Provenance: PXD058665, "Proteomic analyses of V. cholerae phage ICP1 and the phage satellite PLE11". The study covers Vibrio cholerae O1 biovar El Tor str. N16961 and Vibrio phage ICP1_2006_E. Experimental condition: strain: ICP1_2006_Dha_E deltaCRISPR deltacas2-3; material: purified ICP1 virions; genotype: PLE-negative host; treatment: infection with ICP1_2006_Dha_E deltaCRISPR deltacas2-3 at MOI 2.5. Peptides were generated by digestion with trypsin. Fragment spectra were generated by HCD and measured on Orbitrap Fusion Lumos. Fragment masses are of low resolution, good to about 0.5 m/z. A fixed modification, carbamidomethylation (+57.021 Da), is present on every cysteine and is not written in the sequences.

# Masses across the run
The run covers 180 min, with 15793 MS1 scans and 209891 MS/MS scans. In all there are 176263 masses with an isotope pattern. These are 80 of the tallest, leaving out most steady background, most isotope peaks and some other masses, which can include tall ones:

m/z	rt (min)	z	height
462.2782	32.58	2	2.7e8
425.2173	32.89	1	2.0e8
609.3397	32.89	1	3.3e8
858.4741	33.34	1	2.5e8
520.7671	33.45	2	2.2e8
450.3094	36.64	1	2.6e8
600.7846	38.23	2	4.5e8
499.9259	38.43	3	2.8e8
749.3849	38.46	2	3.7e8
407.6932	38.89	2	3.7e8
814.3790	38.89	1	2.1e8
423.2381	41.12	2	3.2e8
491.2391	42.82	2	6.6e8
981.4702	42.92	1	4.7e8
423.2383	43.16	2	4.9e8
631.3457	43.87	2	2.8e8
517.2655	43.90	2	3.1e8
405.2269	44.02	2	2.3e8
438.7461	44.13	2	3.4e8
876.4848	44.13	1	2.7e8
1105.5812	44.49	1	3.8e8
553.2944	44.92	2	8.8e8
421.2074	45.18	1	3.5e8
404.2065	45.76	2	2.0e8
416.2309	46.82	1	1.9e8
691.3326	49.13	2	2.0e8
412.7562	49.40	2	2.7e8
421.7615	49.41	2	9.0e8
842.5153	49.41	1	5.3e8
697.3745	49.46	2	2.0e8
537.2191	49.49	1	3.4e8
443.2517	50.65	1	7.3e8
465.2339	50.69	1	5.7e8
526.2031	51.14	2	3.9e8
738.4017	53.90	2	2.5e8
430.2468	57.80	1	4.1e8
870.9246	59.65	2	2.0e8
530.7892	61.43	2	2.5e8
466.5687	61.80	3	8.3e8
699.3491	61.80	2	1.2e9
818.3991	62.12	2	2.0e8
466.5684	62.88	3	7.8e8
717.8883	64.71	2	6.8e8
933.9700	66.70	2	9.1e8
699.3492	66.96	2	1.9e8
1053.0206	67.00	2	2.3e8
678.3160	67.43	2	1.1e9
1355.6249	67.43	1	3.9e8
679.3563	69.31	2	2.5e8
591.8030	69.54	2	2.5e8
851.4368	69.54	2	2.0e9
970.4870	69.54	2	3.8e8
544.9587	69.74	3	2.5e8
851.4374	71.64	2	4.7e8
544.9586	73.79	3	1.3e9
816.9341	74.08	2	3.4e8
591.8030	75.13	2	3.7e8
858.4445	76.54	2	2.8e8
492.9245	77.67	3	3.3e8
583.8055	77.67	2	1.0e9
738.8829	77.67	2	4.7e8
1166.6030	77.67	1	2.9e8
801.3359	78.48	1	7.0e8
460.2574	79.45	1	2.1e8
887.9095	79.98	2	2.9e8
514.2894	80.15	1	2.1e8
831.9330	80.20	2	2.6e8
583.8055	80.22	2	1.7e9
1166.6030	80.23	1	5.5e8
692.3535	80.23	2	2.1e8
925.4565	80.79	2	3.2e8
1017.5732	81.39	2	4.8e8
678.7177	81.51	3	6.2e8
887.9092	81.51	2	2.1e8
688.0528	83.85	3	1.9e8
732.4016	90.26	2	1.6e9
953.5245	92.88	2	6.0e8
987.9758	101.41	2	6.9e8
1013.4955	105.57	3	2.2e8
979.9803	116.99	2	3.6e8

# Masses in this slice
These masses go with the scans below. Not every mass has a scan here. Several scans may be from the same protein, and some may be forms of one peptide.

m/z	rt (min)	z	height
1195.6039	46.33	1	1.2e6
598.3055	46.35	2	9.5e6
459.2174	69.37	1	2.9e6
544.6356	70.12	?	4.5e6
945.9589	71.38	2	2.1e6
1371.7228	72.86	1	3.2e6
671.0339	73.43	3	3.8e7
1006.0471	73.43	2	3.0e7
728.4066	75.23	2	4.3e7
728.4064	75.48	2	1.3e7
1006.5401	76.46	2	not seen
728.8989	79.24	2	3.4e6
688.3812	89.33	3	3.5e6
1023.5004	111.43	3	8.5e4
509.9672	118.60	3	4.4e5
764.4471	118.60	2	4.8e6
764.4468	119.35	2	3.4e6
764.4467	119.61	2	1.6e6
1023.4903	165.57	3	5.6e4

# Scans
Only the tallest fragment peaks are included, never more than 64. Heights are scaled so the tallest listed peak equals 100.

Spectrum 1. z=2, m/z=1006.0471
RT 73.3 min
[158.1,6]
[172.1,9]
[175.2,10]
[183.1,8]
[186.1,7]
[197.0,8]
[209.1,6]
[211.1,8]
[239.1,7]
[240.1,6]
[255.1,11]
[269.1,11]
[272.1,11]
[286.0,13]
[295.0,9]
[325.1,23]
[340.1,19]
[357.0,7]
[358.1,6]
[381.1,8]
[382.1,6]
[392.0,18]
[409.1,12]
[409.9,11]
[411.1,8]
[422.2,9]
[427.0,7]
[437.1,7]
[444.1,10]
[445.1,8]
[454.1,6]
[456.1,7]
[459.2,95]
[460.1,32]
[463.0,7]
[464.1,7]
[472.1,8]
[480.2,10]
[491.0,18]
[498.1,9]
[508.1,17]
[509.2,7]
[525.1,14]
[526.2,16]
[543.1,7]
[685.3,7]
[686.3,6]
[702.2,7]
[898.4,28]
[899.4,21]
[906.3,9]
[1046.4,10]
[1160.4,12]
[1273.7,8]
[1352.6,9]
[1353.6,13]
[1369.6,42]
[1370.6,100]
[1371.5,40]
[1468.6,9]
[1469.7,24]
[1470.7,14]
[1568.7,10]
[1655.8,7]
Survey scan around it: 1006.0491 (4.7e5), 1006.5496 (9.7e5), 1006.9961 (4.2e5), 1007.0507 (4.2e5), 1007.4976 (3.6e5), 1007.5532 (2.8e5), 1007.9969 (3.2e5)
Matched peaks: 175.2 is y(1)+ +R | 459.2 is y(4)+ +GIN | 702.2 is y(6)+ +KD | 898.4 is y(8)+ +PV | 1369.6 is y(12)+ | 1468.6 is y(13)+ +V | 172.1 is b(2)+ +GN | 286.0 is b(3)+ +N | 357.0 is b(4)+ +A | 444.1 is b(5)+ +S | 543.1 is b(6)+ +V | 158.1 is y(1)-NH3+ | 272.1 is y(2)-NH3+ | 1352.6 is y(12)-NH3+ | 269.1 is b(3)-NH3+ | 340.1 is b(4)-NH3+ | 427.0 is b(5)-NH3+ | 525.1 is b(6)-H2O+ | 526.2 is b(6)-NH3+ | 460.1 is y(4)+ M+1
Sequence: GNNASVVPINFPVKDGINR 0.99
From: Putative baseplate component (ORF73, F1D195, Vibrio phage ICP1)

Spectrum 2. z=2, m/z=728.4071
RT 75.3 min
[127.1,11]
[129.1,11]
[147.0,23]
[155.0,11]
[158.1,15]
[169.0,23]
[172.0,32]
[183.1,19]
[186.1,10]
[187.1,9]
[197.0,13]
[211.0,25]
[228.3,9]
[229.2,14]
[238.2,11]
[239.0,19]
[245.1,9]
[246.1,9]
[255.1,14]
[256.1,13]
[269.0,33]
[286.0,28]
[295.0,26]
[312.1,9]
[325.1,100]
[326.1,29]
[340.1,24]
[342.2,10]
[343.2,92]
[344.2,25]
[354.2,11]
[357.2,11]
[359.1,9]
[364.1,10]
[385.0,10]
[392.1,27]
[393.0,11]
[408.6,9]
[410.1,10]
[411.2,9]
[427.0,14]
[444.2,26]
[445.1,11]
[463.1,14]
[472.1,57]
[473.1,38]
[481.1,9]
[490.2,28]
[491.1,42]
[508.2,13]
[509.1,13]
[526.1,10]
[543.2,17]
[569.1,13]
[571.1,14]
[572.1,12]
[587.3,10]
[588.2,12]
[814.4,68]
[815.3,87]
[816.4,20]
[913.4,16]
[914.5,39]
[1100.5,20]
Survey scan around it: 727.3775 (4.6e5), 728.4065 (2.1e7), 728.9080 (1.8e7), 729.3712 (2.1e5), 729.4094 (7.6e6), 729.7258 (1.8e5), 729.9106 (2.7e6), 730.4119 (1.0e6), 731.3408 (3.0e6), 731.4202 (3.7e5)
Compared with scan 1, the neutral mass is about 555.28 Da lighter. Recurring here: scan 1's b(2)+, b(3)+, b(4)+, b(5)+ and b(6)+. Moved by the same mass: that scan's y(6)+ to 147.0 (y(1)+ here), y(8)+ to 343.2 (y(3)+ here), y(12)+ to 814.4 (y(7)+ here), y(13)+ to 913.4 (y(8)+ here).
Matched peaks: 147.0 is y(1)+ +K | 246.1 is y(2)+ +V | 343.2 is y(3)+ +P | 490.2 is y(4)+ +F | 814.4 is y(7)+ +PIN | 913.4 is y(8)+ +V | 172.0 is b(2)+ +GN | 286.0 is b(3)+ +N | 357.2 is b(4)+ +A | 444.2 is b(5)+ +S | 543.2 is b(6)+ +V | 129.1 is y(1)-H2O+ | 325.1 is y(3)-H2O+ | 587.3 is y(5)-NH3+ | 155.0 is b(2)-NH3+ | 269.0 is b(3)-NH3+ | 340.1 is b(4)-NH3+ | 427.0 is b(5)-NH3+ | 526.1 is b(6)-NH3+
Sequence: GNNASVVPINFPVK 0.99
From: Putative baseplate component (ORF73, F1D195, Vibrio phage ICP1)

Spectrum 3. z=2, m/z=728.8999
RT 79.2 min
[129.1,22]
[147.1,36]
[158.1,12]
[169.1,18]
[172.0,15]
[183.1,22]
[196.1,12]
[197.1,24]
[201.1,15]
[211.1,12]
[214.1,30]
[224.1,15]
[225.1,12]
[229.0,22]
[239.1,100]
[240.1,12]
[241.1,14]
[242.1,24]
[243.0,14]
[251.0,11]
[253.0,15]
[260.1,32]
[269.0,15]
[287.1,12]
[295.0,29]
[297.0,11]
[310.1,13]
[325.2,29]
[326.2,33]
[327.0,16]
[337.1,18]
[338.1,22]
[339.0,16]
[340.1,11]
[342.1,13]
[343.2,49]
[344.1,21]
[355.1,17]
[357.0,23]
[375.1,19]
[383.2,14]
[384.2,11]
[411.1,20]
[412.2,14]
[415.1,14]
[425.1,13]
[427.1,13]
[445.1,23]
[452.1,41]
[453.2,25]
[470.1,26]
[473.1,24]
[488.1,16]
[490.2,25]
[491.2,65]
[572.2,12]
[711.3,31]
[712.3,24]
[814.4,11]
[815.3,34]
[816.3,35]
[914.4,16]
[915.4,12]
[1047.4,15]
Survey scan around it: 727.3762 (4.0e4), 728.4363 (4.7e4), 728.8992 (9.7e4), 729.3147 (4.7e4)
Matched peaks: 147.1 is y(1)+ +K | 343.2 is y(3)+ +PV | 490.2 is y(4)+ +F | 815.3 is y(7)+ +PIN[+0.9840] | 914.4 is y(8)+ +V | 172.0 is b(2)+ +GN | 357.0 is b(4)+ +NA | 129.1 is y(1)-H2O+ | 229.0 is y(2)-NH3+ | 325.2 is y(3)-H2O+ | 326.2 is y(3)-NH3+ | 269.0 is b(3)-NH3+ | 427.1 is b(5)-NH3+
Sequence: GNNASVVPIN[+0.9840]FPVK 0.45 or GNN[+0.9840]ASVVPINFPVK 0.40 or GN[+0.9840]NASVVPINFPVK 0.10
The site of the modification is ambiguous.
From: Putative baseplate component (ORF73, F1D195, Vibrio phage ICP1)

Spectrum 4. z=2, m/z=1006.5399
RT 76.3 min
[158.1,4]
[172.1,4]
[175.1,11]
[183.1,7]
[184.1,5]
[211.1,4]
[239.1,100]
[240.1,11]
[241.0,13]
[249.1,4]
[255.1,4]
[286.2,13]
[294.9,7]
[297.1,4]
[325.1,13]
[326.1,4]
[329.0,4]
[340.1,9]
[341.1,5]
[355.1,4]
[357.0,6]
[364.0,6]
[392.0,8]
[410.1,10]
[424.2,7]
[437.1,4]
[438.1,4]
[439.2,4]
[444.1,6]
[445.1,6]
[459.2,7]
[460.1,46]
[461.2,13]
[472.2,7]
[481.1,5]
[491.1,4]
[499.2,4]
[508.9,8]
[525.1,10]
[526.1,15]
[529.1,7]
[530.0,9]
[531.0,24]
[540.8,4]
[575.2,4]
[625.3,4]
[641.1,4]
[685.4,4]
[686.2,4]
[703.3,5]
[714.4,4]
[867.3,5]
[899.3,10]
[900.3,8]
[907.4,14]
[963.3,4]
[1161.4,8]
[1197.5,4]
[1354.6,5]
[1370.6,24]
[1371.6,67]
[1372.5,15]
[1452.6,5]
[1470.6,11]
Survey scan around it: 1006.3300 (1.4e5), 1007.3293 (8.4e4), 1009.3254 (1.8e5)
Compared with scan 1, the neutral mass is about 0.99 Da heavier. The peaks in common include scan 1's b(2)+, b(3)+, b(4)+, b(5)+ and y(1)+.
Matched peaks: 175.1 is y(1)+ +R | 460.1 is y(4)+ +GIN[+0.9840] | 575.2 is y(5)+ +D | 703.3 is y(6)+ +K | 899.3 is y(8)+ +PV | 1370.6 is y(12)+ | 172.1 is b(2)+ +GN | 286.2 is b(3)+ +N | 357.0 is b(4)+ +A | 444.1 is b(5)+ +S | 158.1 is y(1)-NH3+ | 1452.6 is y(13)-NH3+ | 340.1 is b(4)-NH3+ | 525.1 is b(6)-H2O+ | 526.1 is b(6)-NH3+ | 625.3 is b(7)-NH3+ | 329.0 is a(4)+ | 461.2 is y(4)+ M+1
Sequence: GNNASVVPINFPVKDGIN[+0.9840]R 0.90
From: Putative baseplate component (ORF73, F1D195, Vibrio phage ICP1)

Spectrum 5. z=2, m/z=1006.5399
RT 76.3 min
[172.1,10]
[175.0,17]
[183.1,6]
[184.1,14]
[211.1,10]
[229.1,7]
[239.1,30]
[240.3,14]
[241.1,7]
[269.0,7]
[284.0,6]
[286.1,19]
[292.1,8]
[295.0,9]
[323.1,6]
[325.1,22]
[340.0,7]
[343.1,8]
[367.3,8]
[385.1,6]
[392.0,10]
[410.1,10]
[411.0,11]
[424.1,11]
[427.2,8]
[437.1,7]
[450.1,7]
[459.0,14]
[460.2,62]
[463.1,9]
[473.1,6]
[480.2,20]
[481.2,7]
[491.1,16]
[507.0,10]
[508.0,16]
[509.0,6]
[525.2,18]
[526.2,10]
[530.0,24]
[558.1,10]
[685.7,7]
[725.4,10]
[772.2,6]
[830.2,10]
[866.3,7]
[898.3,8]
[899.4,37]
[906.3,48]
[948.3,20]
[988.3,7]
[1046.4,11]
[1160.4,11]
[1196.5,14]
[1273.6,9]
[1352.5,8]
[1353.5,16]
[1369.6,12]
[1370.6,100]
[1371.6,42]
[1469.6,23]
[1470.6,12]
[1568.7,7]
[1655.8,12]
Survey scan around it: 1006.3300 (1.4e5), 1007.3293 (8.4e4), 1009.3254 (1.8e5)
Same precursor as scan 4 and at about the same time. Shared peaks include scan 4's b(2)+, b(3)+, y(1)+, y(4)+, y(8)+ and y(12)+.
Matched peaks: 175.0 is y(1)+ +R | 460.2 is y(4)+ +GIN[+0.9840] | 899.4 is y(8)+ | 1046.4 is y(9)+ +F | 1160.4 is y(10)+ +N | 1273.6 is y(11)+ +I | 1370.6 is y(12)+ +P | 685.7 is y(12)++ | 1469.6 is y(13)+ +V | 1568.7 is y(14)+ +V | 1655.8 is y(15)+ +S | 172.1 is b(2)+ +GN | 286.1 is b(3)+ +N | 385.1 is y(3)-H2O+ | 558.1 is y(5)-NH3+ | 1353.5 is y(12)-NH3+ | 269.0 is b(3)-NH3+ | 340.0 is b(4)-NH3+ | 427.2 is b(5)-NH3+ | 525.2 is b(6)-H2O+ | 948.3 is b(10)-H2O+ | 1371.6 is y(12)+ M+1 | 1470.6 is y(13)+ M+1
Sequence: GNNASVVPINFPVKDGIN[+0.9840]R 0.90
From: Putative baseplate component (ORF73, F1D195, Vibrio phage ICP1)

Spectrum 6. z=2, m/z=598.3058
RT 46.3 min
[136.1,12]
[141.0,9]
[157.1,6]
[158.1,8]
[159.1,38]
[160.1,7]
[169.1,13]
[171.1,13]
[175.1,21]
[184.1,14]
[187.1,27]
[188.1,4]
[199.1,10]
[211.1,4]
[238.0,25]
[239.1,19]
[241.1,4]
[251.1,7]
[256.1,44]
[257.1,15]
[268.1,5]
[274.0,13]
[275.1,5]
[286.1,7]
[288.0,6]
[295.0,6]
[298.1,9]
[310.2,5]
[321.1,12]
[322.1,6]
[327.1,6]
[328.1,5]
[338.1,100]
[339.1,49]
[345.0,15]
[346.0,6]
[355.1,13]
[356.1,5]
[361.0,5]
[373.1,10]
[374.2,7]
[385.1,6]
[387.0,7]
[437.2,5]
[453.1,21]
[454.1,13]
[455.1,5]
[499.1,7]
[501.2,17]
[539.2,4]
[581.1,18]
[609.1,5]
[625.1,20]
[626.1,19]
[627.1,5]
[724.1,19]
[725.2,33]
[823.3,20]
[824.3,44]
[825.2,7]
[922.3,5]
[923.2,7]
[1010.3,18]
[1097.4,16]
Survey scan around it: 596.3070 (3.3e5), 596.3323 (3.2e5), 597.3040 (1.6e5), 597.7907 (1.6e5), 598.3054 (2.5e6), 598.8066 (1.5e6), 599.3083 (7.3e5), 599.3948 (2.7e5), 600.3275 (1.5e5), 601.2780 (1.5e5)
Matched peaks: 175.1 is y(1)+ +R | 338.1 is y(2)+ +Y | 453.1 is y(3)+ +D | 625.1 is y(5)+ +GD | 724.1 is y(6)+ +V | 823.3 is y(7)+ +V | 922.3 is y(8)+ +V | 187.1 is b(2)+ +VS | 274.0 is b(3)+ +S | 373.1 is b(4)+ +V | 157.1 is y(1)-H2O+ | 158.1 is y(1)-NH3+ | 321.1 is y(2)-NH3+ | 169.1 is b(2)-H2O+ | 256.1 is b(3)-H2O+ | 355.1 is b(4)-H2O+ | 159.1 is a(2)+ | 136.1 is imm. Y
Sequence: VSSVVVGDDYR 0.99
From: Putative baseplate component (ORF73, F1D195, Vibrio phage ICP1)

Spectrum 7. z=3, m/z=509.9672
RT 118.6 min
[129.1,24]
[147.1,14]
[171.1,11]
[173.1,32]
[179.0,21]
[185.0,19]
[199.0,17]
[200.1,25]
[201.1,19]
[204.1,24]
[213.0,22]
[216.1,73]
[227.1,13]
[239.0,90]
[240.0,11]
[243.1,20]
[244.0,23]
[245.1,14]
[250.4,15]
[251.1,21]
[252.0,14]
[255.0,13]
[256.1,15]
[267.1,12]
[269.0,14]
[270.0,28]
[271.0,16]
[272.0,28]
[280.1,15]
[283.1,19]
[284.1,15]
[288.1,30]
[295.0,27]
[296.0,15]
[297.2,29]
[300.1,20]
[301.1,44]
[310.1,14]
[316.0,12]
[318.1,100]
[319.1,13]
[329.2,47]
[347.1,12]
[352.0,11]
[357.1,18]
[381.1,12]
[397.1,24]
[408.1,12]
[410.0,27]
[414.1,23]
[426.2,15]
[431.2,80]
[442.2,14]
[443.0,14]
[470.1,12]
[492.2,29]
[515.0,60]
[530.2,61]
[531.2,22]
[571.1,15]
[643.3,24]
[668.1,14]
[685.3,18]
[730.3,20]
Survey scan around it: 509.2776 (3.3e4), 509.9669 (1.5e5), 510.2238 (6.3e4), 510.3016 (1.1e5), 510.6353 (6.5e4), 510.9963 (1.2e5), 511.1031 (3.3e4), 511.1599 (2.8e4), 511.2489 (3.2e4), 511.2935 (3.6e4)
Matched peaks: 147.1 is y(1)+ +K | 204.1 is y(2)+ +G | 318.1 is y(3)+ +N | 431.2 is y(4)+ +I | 530.2 is y(5)+ +V | 643.3 is y(6)+ +L | 730.3 is y(7)+ +S | 329.2 is b(3)+ +TNI | 442.2 is b(4)+ +L | 685.3 is b(6)+ +EN | 300.1 is y(3)-H2O+ | 199.0 is b(2)-NH3+ | 216.1 is b(2)+ or y(4)++ | 301.1 is a(3)+ or y(3)-NH3+ | 531.2 is y(5)+ M+1
Sequence: TNILENLSLVINGK 0.99
From: Putative baseplate component (ORF73, F1D195, Vibrio phage ICP1)

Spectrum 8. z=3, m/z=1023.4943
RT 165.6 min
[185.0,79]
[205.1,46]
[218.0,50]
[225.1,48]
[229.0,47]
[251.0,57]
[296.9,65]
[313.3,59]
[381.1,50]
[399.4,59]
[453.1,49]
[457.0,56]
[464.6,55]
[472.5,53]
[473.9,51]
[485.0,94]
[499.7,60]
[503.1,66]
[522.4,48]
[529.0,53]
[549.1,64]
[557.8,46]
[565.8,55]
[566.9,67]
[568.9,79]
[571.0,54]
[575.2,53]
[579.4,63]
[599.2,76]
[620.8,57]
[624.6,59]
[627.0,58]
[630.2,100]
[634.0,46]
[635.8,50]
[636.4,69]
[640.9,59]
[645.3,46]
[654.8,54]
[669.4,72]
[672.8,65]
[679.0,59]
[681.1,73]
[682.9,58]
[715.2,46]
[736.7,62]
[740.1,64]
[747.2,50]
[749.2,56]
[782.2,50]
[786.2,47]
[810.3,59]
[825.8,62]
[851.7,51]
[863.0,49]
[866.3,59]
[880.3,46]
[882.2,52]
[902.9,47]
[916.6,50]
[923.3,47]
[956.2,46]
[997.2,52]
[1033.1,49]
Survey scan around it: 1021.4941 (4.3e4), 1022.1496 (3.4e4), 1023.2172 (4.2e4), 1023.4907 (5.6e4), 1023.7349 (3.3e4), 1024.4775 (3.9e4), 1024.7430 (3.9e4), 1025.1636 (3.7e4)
Matched peaks: none made
Sequence: unassigned

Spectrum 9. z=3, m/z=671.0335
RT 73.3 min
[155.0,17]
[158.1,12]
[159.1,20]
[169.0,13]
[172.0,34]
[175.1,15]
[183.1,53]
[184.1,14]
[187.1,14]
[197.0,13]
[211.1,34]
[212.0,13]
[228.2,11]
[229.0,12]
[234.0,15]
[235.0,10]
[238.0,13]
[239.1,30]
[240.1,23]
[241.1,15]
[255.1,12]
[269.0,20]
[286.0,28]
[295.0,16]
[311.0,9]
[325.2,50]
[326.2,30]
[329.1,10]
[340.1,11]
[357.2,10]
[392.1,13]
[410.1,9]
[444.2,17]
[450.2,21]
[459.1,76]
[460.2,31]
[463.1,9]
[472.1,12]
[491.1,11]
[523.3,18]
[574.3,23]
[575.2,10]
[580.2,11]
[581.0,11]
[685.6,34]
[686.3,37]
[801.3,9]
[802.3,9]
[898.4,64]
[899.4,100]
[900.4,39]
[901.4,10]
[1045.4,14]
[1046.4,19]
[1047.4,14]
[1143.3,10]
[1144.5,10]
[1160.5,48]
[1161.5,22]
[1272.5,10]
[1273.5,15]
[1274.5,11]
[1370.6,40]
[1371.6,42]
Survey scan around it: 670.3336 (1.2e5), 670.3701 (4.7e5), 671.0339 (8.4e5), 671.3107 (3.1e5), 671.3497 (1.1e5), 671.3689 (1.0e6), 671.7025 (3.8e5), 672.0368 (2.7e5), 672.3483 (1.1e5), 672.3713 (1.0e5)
Same neutral mass as scan 1, in a different charge state and at about the same time. Recurring here: that scan's b(2)+, b(3)+, b(4)+, b(5)+, y(1)+, y(4)+ and y(8)+.
Matched peaks: 175.1 is y(1)+ +R | 459.1 is y(4)+ +GIN | 574.3 is y(5)+ +D | 801.3 is y(7)+ +VK | 898.4 is y(8)+ +P | 1045.4 is y(9)+ +F | 580.2 is y(10)++ +N | 685.6 is y(12)++ +PI | 172.0 is b(2)+ +GN | 286.0 is b(3)+ +N | 357.2 is b(4)+ +A | 444.2 is b(5)+ +S | 155.0 is b(2)-NH3+ | 269.0 is b(3)-NH3+ | 340.1 is b(4)-NH3+ | 329.1 is a(4)+ | 523.3 is y(9)++ or y(14)+++ | 460.2 is y(4)+ M+1 | 575.2 is y(5)+ M+1
Sequence: GNNASVVPINFPVKDGINR 0.99
From: Putative baseplate component (ORF73, F1D195, Vibrio phage ICP1)

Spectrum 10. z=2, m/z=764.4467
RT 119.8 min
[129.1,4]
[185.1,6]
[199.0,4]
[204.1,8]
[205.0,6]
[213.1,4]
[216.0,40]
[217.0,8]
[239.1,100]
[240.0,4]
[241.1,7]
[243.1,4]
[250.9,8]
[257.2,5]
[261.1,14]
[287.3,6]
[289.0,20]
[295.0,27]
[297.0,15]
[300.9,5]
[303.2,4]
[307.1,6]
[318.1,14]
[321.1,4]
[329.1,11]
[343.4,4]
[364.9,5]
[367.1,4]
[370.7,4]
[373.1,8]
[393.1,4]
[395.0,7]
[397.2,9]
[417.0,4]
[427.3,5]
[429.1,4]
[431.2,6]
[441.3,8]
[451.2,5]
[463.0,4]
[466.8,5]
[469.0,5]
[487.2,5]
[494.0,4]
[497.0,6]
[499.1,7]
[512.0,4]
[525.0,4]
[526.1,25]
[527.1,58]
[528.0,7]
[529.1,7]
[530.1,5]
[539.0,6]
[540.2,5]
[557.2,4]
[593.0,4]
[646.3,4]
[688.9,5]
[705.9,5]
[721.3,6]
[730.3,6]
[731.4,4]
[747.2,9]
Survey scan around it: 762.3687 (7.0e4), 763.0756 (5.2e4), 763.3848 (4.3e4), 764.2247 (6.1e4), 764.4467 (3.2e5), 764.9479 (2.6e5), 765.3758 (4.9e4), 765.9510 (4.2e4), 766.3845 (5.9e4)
The same neutral mass as scan 7, at another charge. Shared peaks include that scan's b(3)+, y(2)+, y(3)+ and y(4)+.
Matched peaks: 204.1 is y(2)+ +GK | 318.1 is y(3)+ +N | 431.2 is y(4)+ +I | 216.0 is b(2)+ +TN | 329.1 is b(3)+ +I | 199.0 is b(2)-NH3+
Sequence: TNILENLSLVINGK 0.90
From: Putative baseplate component (ORF73, F1D195, Vibrio phage ICP1)

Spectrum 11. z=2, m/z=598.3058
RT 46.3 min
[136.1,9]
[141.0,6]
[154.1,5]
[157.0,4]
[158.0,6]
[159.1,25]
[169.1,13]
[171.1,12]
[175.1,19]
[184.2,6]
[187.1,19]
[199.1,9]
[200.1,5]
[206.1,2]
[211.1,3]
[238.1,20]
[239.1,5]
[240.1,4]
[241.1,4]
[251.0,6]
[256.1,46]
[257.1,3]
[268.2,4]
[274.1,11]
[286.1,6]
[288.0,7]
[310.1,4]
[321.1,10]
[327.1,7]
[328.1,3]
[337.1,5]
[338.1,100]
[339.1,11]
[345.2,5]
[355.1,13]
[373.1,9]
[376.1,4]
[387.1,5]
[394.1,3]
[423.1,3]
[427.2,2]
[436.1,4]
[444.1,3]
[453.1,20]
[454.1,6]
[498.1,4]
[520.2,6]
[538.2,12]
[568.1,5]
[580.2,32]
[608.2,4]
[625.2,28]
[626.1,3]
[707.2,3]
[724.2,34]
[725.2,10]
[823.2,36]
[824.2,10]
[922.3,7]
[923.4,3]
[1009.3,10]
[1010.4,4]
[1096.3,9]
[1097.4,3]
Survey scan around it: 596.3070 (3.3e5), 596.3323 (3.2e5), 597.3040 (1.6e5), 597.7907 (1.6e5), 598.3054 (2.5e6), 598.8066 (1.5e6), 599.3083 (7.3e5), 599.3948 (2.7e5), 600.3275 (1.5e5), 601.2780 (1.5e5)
Same precursor as scan 6 and at about the same time. Shared peaks include that scan's b(4)+, y(1)+, y(2)+, y(3)+, y(5)+, y(6)+, y(7)+ and y(8)+.
Matched peaks: 175.1 is y(1)+ +R | 338.1 is y(2)+ +Y | 453.1 is y(3)+ +D | 568.1 is y(4)+ +D | 625.2 is y(5)+ +G | 724.2 is y(6)+ +V | 823.2 is y(7)+ +V | 922.3 is y(8)+ +V | 1009.3 is y(9)+ +S | 1096.3 is y(10)+ +S | 187.1 is b(2)+ +VS | 274.1 is b(3)+ +S | 373.1 is b(4)+ +V | 157.0 is y(1)-H2O+ | 158.0 is y(1)-NH3+ | 321.1 is y(2)-NH3+ | 436.1 is y(3)-NH3+ | 608.2 is y(5)-NH3+ | 707.2 is y(6)-NH3+ | 169.1 is b(2)-H2O+ | 256.1 is b(3)-H2O+ | 355.1 is b(4)-H2O+ | 159.1 is a(2)+ | 345.2 is a(4)+ | 136.1 is imm. Y | 454.1 is y(3)+ M+1 | 626.1 is y(5)+ M+1 | 725.2 is y(6)+ M+1 | 824.2 is y(7)+ M+1 | 923.4 is y(8)+ M+1 | 1010.4 is y(9)+ M+1 | 1097.4 is y(10)+ M+1
Sequence: VSSVVVGDDYR 0.99
From: Putative baseplate component (ORF73, F1D195, Vibrio phage ICP1)

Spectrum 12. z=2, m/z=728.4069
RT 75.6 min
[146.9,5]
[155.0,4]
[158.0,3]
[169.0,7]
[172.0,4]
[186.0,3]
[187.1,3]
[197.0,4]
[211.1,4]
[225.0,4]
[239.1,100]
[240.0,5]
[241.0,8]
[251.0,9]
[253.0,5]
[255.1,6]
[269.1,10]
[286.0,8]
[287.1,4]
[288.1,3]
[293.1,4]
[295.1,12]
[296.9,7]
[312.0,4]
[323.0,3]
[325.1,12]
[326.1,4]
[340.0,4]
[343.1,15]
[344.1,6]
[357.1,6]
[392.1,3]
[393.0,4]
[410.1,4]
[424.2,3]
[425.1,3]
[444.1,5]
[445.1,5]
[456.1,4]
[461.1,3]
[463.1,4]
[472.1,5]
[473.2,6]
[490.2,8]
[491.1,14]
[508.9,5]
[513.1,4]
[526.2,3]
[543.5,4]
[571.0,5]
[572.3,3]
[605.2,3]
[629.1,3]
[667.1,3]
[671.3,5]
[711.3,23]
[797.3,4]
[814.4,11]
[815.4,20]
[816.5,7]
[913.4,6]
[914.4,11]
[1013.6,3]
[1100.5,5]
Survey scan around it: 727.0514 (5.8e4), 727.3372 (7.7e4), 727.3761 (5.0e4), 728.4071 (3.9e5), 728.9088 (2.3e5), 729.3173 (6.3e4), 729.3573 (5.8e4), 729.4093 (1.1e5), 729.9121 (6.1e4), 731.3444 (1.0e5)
The same precursor as scan 2 and at about the same time. Recurring here: scan 2's b(3)+, b(4)+, b(5)+, y(1)+, y(3)+, y(4)+, y(7)+ and y(8)+.
Matched peaks: 146.9 is y(1)+ +K | 343.1 is y(3)+ +PV | 490.2 is y(4)+ +F | 814.4 is y(7)+ +PIN | 913.4 is y(8)+ +V | 172.0 is b(2)+ +GN | 286.0 is b(3)+ +N | 357.1 is b(4)+ +A | 444.1 is b(5)+ +S | 325.1 is y(3)-H2O+ | 473.2 is y(4)-NH3+ | 155.0 is b(2)-NH3+ | 269.1 is b(3)-NH3+ | 340.0 is b(4)-NH3+ | 526.2 is b(6)-NH3+ | 711.3 is a(8)+
Sequence: GNNASVVPINFPVK 0.99
From: Putative baseplate component (ORF73, F1D195, Vibrio phage ICP1)

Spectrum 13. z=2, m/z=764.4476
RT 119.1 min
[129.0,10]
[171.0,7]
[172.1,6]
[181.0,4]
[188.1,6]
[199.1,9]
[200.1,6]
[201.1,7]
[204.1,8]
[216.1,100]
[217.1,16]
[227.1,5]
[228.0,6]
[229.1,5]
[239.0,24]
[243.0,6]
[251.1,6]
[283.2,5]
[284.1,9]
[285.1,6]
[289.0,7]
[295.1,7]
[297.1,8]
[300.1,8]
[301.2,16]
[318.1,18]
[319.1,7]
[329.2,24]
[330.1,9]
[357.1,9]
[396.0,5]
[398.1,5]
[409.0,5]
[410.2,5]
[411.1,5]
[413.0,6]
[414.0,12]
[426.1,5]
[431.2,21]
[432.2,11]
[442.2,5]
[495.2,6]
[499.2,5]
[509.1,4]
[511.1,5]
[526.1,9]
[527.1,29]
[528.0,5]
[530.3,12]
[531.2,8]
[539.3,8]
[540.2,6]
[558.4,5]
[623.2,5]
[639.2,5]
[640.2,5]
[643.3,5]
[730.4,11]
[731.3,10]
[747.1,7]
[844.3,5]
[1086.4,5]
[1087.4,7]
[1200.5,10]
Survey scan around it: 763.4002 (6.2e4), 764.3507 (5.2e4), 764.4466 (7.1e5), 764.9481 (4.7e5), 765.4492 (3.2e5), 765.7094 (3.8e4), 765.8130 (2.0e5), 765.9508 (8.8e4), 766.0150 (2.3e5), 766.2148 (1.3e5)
Same neutral mass as scan 7, at another charge. The peaks in common include that scan's b(3)+, b(4)+, y(2)+, y(3)+, y(4)+, y(5)+, y(6)+ and y(7)+.
Matched peaks: 204.1 is y(2)+ +GK | 318.1 is y(3)+ +N | 431.2 is y(4)+ +I | 530.3 is y(5)+ +V | 643.3 is y(6)+ +L | 730.4 is y(7)+ +S | 216.1 is b(2)+ +TN | 329.2 is b(3)+ +I | 442.2 is b(4)+ +L | 129.0 is y(1)-H2O+ | 300.1 is y(3)-H2O+ | 199.1 is b(2)-NH3+ | 188.1 is a(2)+ | 301.2 is a(3)+
Sequence: TNILENLSLVINGK 0.99
From: Putative baseplate component (ORF73, F1D195, Vibrio phage ICP1)

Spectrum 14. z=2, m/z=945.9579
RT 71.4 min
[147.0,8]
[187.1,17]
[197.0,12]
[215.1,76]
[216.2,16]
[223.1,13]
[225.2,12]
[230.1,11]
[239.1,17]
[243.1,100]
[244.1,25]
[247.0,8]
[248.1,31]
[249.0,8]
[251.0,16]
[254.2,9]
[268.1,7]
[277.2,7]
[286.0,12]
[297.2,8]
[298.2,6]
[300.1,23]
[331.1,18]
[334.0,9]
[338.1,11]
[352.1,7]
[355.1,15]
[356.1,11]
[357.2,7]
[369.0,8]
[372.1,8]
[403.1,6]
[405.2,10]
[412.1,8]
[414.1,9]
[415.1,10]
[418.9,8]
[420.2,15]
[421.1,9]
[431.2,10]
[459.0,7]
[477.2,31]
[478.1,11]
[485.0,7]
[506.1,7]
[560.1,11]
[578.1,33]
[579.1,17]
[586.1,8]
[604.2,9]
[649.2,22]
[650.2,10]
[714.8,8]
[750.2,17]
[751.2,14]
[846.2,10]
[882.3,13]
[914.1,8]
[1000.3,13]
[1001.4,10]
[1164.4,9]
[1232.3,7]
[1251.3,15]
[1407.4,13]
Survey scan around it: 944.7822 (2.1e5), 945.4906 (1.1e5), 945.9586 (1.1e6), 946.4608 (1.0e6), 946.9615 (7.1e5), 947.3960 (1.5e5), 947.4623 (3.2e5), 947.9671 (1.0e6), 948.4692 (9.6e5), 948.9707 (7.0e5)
Matched peaks: 147.0 is y(1)+ +K | 248.1 is y(2)+ +T | 420.2 is y(4)+ +GD | 477.2 is y(5)+ +G | 578.1 is y(6)+ +T | 649.2 is y(7)+ +A | 750.2 is y(8)+ +T | 1000.3 is y(10)+ +SY | 243.1 is b(2)+ +IE | 485.0 is b(4)+ +IE | 230.1 is y(2)-H2O+ | 403.1 is y(4)-NH3+ | 459.0 is y(5)-H2O+ | 560.1 is y(6)-H2O+ | 1232.3 is y(12)-H2O+ | 225.2 is b(2)-H2O+ | 338.1 is b(3)-H2O+ | 215.1 is a(2)+ | 478.1 is y(5)+ M+1 | 650.2 is y(7)+ M+1 | 1001.4 is y(10)+ M+1
Sequence: IEIEGVSYSYTATGGDTK 0.99
From: Putative baseplate component (ORF73, F1D195, Vibrio phage ICP1)

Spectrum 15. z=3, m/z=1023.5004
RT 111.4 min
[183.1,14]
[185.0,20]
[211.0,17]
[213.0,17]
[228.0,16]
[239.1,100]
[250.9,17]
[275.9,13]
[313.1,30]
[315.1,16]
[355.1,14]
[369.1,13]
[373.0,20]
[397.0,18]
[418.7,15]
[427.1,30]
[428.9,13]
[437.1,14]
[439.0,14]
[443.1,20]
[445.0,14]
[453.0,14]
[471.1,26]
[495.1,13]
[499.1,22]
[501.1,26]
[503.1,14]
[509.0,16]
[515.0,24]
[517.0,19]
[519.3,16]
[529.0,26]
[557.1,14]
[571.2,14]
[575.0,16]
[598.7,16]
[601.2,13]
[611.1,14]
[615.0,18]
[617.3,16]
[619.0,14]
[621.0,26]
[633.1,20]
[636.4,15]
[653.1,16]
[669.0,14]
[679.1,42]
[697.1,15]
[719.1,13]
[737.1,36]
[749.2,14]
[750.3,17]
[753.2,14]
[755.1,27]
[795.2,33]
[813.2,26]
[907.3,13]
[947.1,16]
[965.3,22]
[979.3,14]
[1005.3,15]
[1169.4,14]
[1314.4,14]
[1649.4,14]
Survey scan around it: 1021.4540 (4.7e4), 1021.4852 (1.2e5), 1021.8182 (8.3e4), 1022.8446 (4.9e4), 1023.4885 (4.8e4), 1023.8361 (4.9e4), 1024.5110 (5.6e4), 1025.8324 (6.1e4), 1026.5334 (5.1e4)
Matched peaks: none made
Sequence: not identified

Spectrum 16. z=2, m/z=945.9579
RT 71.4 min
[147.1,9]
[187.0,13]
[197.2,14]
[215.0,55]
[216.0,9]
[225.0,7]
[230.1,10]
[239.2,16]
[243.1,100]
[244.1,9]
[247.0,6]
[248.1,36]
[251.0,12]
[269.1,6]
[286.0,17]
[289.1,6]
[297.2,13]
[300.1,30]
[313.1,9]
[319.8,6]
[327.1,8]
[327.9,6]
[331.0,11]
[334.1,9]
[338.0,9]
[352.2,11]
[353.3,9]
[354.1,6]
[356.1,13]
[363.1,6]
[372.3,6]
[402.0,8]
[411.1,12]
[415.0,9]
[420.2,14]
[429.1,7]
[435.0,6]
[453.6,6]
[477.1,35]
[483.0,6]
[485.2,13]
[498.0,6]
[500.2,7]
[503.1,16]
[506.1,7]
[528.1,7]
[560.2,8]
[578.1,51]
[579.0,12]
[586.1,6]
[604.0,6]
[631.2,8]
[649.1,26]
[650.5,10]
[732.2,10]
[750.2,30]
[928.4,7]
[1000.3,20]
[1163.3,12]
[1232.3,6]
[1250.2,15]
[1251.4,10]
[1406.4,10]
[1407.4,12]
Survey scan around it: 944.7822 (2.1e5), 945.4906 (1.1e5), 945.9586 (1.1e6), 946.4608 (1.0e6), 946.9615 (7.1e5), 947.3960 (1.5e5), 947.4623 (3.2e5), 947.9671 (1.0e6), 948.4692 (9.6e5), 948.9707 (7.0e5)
Same precursor as scan 14 and at about the same time. Shared peaks include that scan's y(1)+, y(2)+, y(4)+, y(5)+, y(6)+, y(7)+, y(8)+ and y(10)+.
Matched peaks: 147.1 is y(1)+ +K | 248.1 is y(2)+ +T | 363.1 is y(3)+ +D | 420.2 is y(4)+ +G | 477.1 is y(5)+ +G | 578.1 is y(6)+ +T | 649.1 is y(7)+ +A | 750.2 is y(8)+ +T | 1000.3 is y(10)+ +SY | 1163.3 is y(11)+ +Y | 1250.2 is y(12)+ +S | 1406.4 is y(14)+ +GV | 243.1 is b(2)+ +IE | 356.1 is b(3)+ +I | 485.2 is b(4)+ +E | 230.1 is y(2)-H2O+ | 402.0 is y(4)-H2O+ | 560.2 is y(6)-H2O+ | 631.2 is y(7)-H2O+ | 732.2 is y(8)-H2O+ | 1232.3 is y(12)-H2O+ | 225.0 is b(2)-H2O+ | 338.0 is b(3)-H2O+ | 215.0 is a(2)+ | 579.0 is y(6)+ M+1 | 1251.4 is y(12)+ M+1
Sequence: IEIEGVSYSYTATGGDTK 0.99
From: Putative baseplate component (ORF73, F1D195, Vibrio phage ICP1)

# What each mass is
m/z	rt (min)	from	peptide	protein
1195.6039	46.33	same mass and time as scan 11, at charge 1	VSSVVVGDDYR	ORF73
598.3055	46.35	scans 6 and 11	VSSVVVGDDYR	ORF73
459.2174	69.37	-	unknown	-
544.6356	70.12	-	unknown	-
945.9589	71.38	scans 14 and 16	IEIEGVSYSYTATGGDTK	ORF73
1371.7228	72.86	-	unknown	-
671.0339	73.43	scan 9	GNNASVVPINFPVKDGINR	ORF73
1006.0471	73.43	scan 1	GNNASVVPINFPVKDGINR	ORF73
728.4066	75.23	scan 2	GNNASVVPINFPVK	ORF73
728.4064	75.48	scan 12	GNNASVVPINFPVK	ORF73
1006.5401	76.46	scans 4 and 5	GNNASVVPINFPVKDGIN[+0.9840]R	ORF73
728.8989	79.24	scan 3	GNNASVVPIN[+0.9840]FPVK (site uncertain)	ORF73
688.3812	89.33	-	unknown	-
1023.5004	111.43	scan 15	unknown	-
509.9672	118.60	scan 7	TNILENLSLVINGK	ORF73
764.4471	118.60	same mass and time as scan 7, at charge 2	TNILENLSLVINGK	ORF73
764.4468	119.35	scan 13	TNILENLSLVINGK	ORF73
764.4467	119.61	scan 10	TNILENLSLVINGK	ORF73
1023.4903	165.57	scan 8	unknown	-

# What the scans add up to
- Scans 1, 2, 3, 4, 5, 6, 7, 9, 10, 11, 12, 13, 14 and 16: 5 peptides of Putative baseplate component (ORF73, F1D195, Vibrio phage ICP1). These scans cover residues 102-120 and 142-184 of its 473 residues.